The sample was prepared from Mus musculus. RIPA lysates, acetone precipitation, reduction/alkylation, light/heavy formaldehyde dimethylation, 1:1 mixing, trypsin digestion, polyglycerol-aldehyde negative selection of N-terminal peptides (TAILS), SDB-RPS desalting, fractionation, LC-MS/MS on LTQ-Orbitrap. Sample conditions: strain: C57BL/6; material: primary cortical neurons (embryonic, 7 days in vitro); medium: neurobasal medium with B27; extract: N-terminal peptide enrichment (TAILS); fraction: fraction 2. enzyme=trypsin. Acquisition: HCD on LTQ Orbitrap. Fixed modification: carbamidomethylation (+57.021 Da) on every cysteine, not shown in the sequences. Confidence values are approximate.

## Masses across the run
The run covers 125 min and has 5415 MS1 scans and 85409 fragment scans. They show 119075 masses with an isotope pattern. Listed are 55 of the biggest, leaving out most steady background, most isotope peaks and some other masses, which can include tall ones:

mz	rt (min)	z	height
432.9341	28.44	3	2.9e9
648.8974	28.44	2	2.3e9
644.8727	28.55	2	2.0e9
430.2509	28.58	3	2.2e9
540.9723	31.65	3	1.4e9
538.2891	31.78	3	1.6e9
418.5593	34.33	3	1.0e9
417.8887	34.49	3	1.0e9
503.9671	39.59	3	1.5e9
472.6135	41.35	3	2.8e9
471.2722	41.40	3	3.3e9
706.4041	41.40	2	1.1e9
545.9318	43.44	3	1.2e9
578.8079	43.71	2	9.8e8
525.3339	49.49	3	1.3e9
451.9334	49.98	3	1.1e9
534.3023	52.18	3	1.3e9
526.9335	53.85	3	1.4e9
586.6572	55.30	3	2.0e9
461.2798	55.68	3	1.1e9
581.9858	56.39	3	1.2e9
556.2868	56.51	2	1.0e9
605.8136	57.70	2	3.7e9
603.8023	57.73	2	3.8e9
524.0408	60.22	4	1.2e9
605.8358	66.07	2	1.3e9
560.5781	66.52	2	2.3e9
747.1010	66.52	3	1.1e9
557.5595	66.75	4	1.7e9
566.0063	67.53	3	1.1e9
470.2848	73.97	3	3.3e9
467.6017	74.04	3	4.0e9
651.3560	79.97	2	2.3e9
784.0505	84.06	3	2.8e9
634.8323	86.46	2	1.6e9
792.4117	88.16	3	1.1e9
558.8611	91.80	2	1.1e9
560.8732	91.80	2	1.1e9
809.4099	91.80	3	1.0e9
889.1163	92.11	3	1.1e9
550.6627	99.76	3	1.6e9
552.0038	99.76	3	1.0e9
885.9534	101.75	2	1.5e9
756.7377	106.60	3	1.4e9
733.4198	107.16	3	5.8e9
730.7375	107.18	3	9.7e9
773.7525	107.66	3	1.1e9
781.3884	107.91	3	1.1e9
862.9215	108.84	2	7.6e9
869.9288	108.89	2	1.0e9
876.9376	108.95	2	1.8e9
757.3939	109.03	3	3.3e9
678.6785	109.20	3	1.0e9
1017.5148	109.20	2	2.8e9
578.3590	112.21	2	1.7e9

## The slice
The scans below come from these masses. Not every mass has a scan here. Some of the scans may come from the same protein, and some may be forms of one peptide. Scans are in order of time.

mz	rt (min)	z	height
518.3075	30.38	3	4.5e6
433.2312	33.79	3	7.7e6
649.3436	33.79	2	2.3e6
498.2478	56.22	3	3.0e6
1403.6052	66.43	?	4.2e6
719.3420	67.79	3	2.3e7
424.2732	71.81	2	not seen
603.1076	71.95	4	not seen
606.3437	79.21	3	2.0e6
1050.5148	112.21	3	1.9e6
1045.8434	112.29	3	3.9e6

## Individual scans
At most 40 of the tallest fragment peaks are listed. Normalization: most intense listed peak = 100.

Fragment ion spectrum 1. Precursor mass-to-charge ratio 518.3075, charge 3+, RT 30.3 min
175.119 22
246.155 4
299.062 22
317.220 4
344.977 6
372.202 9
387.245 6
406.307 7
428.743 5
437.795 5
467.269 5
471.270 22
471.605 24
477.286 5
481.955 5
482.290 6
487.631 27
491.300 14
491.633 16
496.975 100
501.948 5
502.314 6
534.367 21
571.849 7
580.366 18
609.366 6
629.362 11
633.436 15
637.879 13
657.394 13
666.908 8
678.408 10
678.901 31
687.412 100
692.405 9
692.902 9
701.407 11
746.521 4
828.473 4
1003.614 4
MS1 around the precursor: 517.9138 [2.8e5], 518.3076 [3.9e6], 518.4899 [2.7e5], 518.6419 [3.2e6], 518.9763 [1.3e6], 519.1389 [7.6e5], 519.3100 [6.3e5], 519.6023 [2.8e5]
Interpreted peaks: 175.119 -> y1, 246.155 -> y2, 317.220 -> y5++, 387.245 -> y9+++, 406.307 -> y3, 437.795 -> y7++, 496.975 -> p-CH4SO+++, 502.314 -> y8++, 534.367 -> y4, 571.849 -> y9-NH3++, 580.366 -> y9++, 629.362 -> y10-NH3++, 633.436 -> y5, 637.879 -> y10++, 678.408 -> y11-H2O++, 678.901 -> y11-NH3++, 687.412 -> y11++, 746.521 -> y6, 1003.614 -> y8
Candidate: [Dimethyl:2H(4)]-M[Oxidation]VDREQLVQK[Dimethyl:2H(4)]AR (0.90)
Protein: 14-3-3 protein gamma (Ywhag, P61982)

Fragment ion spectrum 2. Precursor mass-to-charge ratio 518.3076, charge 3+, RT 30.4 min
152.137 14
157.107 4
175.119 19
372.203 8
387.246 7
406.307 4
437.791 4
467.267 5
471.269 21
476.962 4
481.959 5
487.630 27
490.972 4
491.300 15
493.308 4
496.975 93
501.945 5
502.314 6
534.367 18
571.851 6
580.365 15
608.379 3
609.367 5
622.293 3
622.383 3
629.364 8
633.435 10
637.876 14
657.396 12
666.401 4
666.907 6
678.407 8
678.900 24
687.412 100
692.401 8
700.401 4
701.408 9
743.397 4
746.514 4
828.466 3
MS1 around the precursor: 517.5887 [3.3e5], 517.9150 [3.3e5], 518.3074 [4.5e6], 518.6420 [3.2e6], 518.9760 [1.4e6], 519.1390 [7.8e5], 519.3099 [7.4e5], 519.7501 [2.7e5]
Same precursor as scan 1 and at about the same time. Shared peaks include scan 1's y5, y6, y7++, y8++, y9++, y9+++, y10++ and y11++.
Interpreted peaks: 157.107 -> y1-H2O, 175.119 -> y1, 387.246 -> y9+++, 406.307 -> y3, 437.791 -> y7++, 493.308 -> y8-H2O++, 496.975 -> p-CH4SO+++, 502.314 -> y8++, 534.367 -> y4, 571.851 -> y9-NH3++, 580.365 -> y9++, 629.364 -> y10-NH3++, 633.435 -> y5, 637.876 -> y10++, 678.407 -> y11-H2O++, 678.900 -> y11-NH3++, 687.412 -> y11++, 743.397 -> b6-CH4SO, 746.514 -> y6
Candidate: [Dimethyl:2H(4)]-M[Oxidation]VDREQLVQK[Dimethyl:2H(4)]AR (0.90)
Protein: 14-3-3 protein gamma (Ywhag, P61982)

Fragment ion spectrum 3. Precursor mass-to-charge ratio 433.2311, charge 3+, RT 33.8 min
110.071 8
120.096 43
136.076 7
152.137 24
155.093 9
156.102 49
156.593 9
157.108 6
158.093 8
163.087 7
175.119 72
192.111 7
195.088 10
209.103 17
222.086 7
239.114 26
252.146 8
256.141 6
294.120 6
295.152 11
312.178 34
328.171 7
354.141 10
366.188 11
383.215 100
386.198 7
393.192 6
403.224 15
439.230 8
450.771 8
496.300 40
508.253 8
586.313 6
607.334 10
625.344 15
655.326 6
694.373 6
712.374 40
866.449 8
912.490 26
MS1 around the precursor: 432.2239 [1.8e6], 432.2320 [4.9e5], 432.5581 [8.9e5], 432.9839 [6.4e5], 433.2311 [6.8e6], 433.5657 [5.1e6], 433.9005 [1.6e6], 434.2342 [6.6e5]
Interpreted peaks: 110.071 -> H immonium, 156.593 -> y2++, 157.108 -> y1-H2O, 158.093 -> a2, 175.119 -> y1, 192.111 -> y3++, 209.103 -> int. AH, 295.152 -> y2-NH3, 312.178 -> y2, 328.171 -> b6-H2O++, 366.188 -> y3-NH3, 383.215 -> y3, 496.300 -> y4, 607.334 -> y5-H2O, 625.344 -> y5
Candidate: ANM[Oxidation]RALELAHR (0.99)
Protein: Coiled-coil domain-containing protein 88B (Ccdc88b, Q4QRL3)

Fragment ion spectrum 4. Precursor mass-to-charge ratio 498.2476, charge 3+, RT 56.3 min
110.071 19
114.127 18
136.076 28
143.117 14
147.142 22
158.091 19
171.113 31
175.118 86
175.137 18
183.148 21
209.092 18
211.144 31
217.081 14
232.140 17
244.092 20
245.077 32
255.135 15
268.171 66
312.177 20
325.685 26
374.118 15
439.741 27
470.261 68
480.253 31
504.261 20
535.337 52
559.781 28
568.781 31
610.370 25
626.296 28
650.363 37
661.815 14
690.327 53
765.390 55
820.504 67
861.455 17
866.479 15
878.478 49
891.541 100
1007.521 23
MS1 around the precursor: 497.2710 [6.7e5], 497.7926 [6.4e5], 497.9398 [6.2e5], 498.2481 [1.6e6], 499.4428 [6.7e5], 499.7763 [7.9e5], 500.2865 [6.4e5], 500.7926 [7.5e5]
Interpreted peaks: 143.117 -> a2, 158.091 -> y1-NH3, 171.113 -> b2, 175.118 -> y1, 217.081 -> int. DE-CO, 232.140 -> y2, 244.092 -> int. GAD, 245.077 -> int. DE, 268.171 -> y4++, 325.685 -> y5++, 374.118 -> int. DEE, 439.741 -> y7++, 504.261 -> y8++, 535.337 -> y4, 559.781 -> y9-H2O++, 568.781 -> y9++, 626.296 -> y10++, 650.363 -> y5, 661.815 -> y11++, 690.327 -> y12++, 765.390 -> y6, 861.455 -> y7-NH3, 878.478 -> y7, 1007.521 -> y8
Candidate: IGADEEIDDFK[Dimethyl]GR (0.90)
Protein: Peptidyl-prolyl cis-trans isomerase-like 4 (Ppil4, Q9CXG3)

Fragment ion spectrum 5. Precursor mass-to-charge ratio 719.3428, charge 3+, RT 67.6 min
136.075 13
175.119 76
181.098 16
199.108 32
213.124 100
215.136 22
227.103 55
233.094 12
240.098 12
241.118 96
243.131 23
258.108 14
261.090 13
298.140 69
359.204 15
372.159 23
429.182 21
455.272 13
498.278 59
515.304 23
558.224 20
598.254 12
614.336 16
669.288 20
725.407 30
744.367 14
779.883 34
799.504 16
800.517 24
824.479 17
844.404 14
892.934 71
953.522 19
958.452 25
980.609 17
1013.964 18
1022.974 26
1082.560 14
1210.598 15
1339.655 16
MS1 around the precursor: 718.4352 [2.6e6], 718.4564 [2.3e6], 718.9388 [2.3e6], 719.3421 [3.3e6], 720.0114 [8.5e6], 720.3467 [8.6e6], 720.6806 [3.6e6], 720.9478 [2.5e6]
Interpreted peaks: 175.119 -> y1, 199.108 -> int. PE-CO, 213.124 -> a2, 227.103 -> int. PE, 233.094 -> int. ME-CO, 240.098 -> int. EQ-H2O, 241.118 -> b2, 258.108 -> int. EQ, 261.090 -> int. ME, 298.140 -> int. PEA, 372.159 -> b3, 429.182 -> int. MPEA, 498.278 -> y4-NH3, 515.304 -> y4, 558.224 -> int. PEAME, 598.254 -> b5, 669.288 -> b6, 725.407 -> y6-NH3, 744.367 -> y12++, 779.883 -> y13++, 824.479 -> y7-NH3, 844.404 -> y14++, 892.934 -> y15++, 953.522 -> y8-NH3, 958.452 -> y16++, 1082.560 -> y9-NH3, 1339.655 -> y11-NH3
Candidate: PE[Methyl]MPEAMEQEEVNIPSRR (0.35) / none of these (0.65)
Protein: Isoform 2 of Methionine adenosyltransferase 2 subunit beta (Mat2b, Q99LB6-2), if the peptide is right

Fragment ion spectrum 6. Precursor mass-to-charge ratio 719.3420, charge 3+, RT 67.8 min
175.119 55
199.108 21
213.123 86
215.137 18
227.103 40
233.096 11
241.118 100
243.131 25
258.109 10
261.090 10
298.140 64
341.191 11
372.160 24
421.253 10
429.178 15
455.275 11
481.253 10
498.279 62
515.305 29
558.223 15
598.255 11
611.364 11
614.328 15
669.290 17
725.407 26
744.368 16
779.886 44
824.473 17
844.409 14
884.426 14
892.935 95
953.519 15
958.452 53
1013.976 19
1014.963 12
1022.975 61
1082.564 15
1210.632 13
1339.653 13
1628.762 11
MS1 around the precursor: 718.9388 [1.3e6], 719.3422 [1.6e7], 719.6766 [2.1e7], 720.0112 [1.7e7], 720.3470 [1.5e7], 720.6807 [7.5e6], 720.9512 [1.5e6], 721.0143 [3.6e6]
Interpreted peaks: 175.119 -> y1, 199.108 -> int. PE-CO, 213.123 -> a2, 227.103 -> int. PE, 233.096 -> int. ME-CO, 241.118 -> b2, 258.109 -> int. EQ, 261.090 -> int. ME, 298.140 -> int. PEA, 341.191 -> int. PSR, 372.160 -> b3, 421.253 -> y7++, 429.178 -> int. MPEA, 498.279 -> y4-NH3, 515.305 -> y4, 558.223 -> int. PEAME, 598.255 -> b5, 611.364 -> y5-NH3, 614.328 -> y10++, 669.290 -> b6, 725.407 -> y6-NH3, 744.368 -> y12++, 779.886 -> y13++, 824.473 -> y7-NH3, 844.409 -> y14++, 884.426 -> y15-NH3++, 892.935 -> y15++, 953.519 -> y8-NH3, 958.452 -> y16++, 1082.564 -> y9-NH3, 1339.653 -> y11-NH3
Candidate: PE[Methyl]MPEAMEQEEVNIPSRR (0.70) / none of these (0.30)
Protein: Isoform 2 of Methionine adenosyltransferase 2 subunit beta (Mat2b, Q99LB6-2), if the peptide is right

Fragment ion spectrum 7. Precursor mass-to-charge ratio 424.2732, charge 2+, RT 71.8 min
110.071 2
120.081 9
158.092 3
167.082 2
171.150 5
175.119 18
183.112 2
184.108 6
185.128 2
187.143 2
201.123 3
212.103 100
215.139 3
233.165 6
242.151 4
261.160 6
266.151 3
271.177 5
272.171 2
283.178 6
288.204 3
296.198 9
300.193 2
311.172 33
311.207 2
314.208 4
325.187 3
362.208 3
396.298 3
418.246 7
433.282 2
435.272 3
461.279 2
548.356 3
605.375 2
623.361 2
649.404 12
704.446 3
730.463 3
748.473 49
Interpreted peaks: 120.081 -> F immonium, 158.092 -> y1-NH3, 171.150 -> a2, 175.119 -> y1, 271.177 -> y2-NH3, 288.204 -> y2, 296.198 -> int. VTI-H2O, 300.193 -> b3, 314.208 -> int. VTI, 362.208 -> int. TIF, 418.246 -> y3-NH3, 435.272 -> y3, 461.279 -> int. VTIF, 548.356 -> y4, 649.404 -> y5, 730.463 -> y6-H2O, 748.473 -> y6
Candidate: [Dimethyl]-AVTIFIR (0.90)
Protein: T-complex protein 1 subunit epsilon (Cct5, P80316)

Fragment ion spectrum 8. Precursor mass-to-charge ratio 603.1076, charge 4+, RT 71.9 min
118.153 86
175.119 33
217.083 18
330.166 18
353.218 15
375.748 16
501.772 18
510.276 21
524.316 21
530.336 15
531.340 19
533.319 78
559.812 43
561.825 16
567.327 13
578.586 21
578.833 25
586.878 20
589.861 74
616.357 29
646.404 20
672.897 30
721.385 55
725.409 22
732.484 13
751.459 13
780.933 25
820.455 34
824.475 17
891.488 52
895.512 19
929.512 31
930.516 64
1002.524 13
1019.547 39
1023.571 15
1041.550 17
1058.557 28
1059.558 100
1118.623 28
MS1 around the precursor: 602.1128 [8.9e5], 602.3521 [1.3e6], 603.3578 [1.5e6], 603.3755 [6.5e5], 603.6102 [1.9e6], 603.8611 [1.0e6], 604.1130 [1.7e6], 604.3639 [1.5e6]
Interpreted peaks: 175.119 -> y1, 217.083 -> int. SE, 330.166 -> int. SEL, 375.748 -> b7++, 510.276 -> y9++, 524.316 -> b10-H2O++, 533.319 -> b10++, 559.812 -> y10++, 589.861 -> b11++, 616.357 -> y11++, 646.404 -> b12++, 672.897 -> y12++, 721.385 -> y6, 732.484 -> b7-H2O, 751.459 -> b14-NH3++, 780.933 -> y14++, 820.455 -> y7, 891.488 -> y8, 1002.524 -> y9-NH3, 1019.547 -> y9, 1118.623 -> y10
Candidate: [Dimethyl]-K[Dimethyl]K[Dimethyl]PAGPSVSELIVQAVSSSK[Dimethyl]ER (0.40) / none of these (0.60)
Protein: Histone H1.1 (H1-1, P43275), if the peptide is right

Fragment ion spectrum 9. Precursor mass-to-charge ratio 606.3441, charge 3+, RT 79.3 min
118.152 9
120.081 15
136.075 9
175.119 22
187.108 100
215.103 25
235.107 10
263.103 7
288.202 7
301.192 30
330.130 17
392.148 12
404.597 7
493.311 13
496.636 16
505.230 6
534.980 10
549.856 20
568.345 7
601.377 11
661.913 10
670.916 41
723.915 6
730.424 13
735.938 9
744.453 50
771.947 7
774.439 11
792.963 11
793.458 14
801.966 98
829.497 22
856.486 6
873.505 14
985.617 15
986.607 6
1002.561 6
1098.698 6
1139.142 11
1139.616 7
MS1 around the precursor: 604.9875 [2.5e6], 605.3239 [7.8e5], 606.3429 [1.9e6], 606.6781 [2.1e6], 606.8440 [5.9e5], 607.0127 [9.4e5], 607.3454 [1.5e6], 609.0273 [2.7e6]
Interpreted peaks: 120.081 -> F immonium, 175.119 -> y1, 187.108 -> a2, 215.103 -> b2, 235.107 -> int. DF-CO, 263.103 -> int. DF, 301.192 -> y6++, 330.130 -> b3, 392.148 -> int. DFE, 493.311 -> y9++, 496.636 -> y13+++, 505.230 -> int. DFEL, 534.980 -> y14+++, 549.856 -> y10++, 601.377 -> y6, 661.913 -> y12-H2O++, 670.916 -> y12++, 730.424 -> y7, 735.938 -> y13-NH3++, 744.453 -> y13++, 792.963 -> y14-H2O++, 793.458 -> y14-H2O++ M+1, 801.966 -> y14++, 829.497 -> y8, 985.617 -> y9, 1098.698 -> y10
Candidate: DVDFELIK[Dimethyl]VEGK[Dimethyl]VGGR (0.90)
Protein: T-complex protein 1 subunit epsilon (Cct5, P80316)

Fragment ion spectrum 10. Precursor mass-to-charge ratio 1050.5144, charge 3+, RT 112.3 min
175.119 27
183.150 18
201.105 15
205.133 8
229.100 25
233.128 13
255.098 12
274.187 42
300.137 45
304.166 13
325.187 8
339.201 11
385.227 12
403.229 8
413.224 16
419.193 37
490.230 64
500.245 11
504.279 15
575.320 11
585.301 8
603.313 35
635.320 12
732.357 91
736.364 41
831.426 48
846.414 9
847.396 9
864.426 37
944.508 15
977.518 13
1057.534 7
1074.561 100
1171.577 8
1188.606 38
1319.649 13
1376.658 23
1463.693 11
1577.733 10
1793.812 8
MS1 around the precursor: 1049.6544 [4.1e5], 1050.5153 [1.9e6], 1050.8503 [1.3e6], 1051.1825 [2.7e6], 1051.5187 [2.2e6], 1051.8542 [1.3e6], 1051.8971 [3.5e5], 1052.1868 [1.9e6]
Interpreted peaks: -
Candidate: no reliable match

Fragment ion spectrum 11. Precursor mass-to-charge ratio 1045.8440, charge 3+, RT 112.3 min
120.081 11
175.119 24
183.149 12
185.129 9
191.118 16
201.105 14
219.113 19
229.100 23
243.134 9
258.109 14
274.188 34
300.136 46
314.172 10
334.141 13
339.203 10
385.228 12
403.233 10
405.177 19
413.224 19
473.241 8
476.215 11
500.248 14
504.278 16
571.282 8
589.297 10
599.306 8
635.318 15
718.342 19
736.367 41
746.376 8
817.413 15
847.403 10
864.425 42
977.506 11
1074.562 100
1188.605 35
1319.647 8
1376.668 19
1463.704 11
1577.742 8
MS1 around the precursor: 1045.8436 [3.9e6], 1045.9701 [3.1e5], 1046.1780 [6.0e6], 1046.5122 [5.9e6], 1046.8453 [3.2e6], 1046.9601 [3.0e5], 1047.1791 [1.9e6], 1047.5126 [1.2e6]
Interpreted peaks: 120.081 -> F immonium, 175.119 -> y1, 185.129 -> int. AL, 191.118 -> a2, 201.105 -> b2-H2O, 219.113 -> b2, 229.100 -> int. PM, 243.134 -> int. LE, 258.109 -> int. ADA, 274.188 -> y2, 300.136 -> int. PMA, 314.172 -> int. ALE, 334.141 -> int. FAD, 339.203 -> int. PIQ, 403.233 -> y3, 405.177 -> b4, 413.224 -> int. IPMA, 476.215 -> b5, 504.278 -> y4, 571.282 -> b6-H2O, 589.297 -> b6, 635.318 -> y5, 718.342 -> b7, 736.367 -> y6, 817.413 -> b8, 847.403 -> y7-NH3, 864.425 -> y7, 977.506 -> y8, 1074.562 -> y9, 1188.605 -> y10, 1319.647 -> y11, 1376.668 -> y12, 1463.704 -> y13, 1577.742 -> y14
Candidate: AFADALEVIPMALSENSGMNPIQTMTEVR (0.98)
Protein: T-complex protein 1 subunit epsilon (Cct5, P80316)

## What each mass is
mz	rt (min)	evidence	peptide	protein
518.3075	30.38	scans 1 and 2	[Dimethyl:2H(4)]-M[Oxidation]VDREQLVQK[Dimethyl:2H(4)]AR	Ywhag
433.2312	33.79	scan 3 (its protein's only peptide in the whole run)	ANM[Oxidation]RALELAHR	Ccdc88b (rests on one peptide)
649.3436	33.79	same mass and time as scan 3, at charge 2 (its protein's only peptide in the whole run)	ANM[Oxidation]RALELAHR	Ccdc88b (rests on one peptide)
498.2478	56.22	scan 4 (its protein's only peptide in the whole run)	IGADEEIDDFK[Dimethyl]GR	Ppil4 (rests on one peptide)
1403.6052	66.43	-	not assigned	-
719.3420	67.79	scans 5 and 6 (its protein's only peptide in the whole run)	PE[Methyl]MPEAMEQEEVNIPSRR (uncertain)	Mat2b, if the peptide is right (rests on one peptide)
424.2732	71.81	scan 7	[Dimethyl]-AVTIFIR	Cct5
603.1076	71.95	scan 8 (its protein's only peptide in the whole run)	[Dimethyl]-K[Dimethyl]K[Dimethyl]PAGPSVSELIVQAVSSSK[Dimethyl]ER (only a guess)	H1-1, if the peptide is right (rests on one peptide)
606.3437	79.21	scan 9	DVDFELIK[Dimethyl]VEGK[Dimethyl]VGGR	Cct5
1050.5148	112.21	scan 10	not assigned	-
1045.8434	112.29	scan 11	AFADALEVIPMALSENSGMNPIQTMTEVR	Cct5

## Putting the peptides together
- Scans 7, 9 and 11: 3 peptides of T-complex protein 1 subunit epsilon (Cct5, P80316). These scans cover residues 203-218, 382-388 and 450-478 of its 541 residues.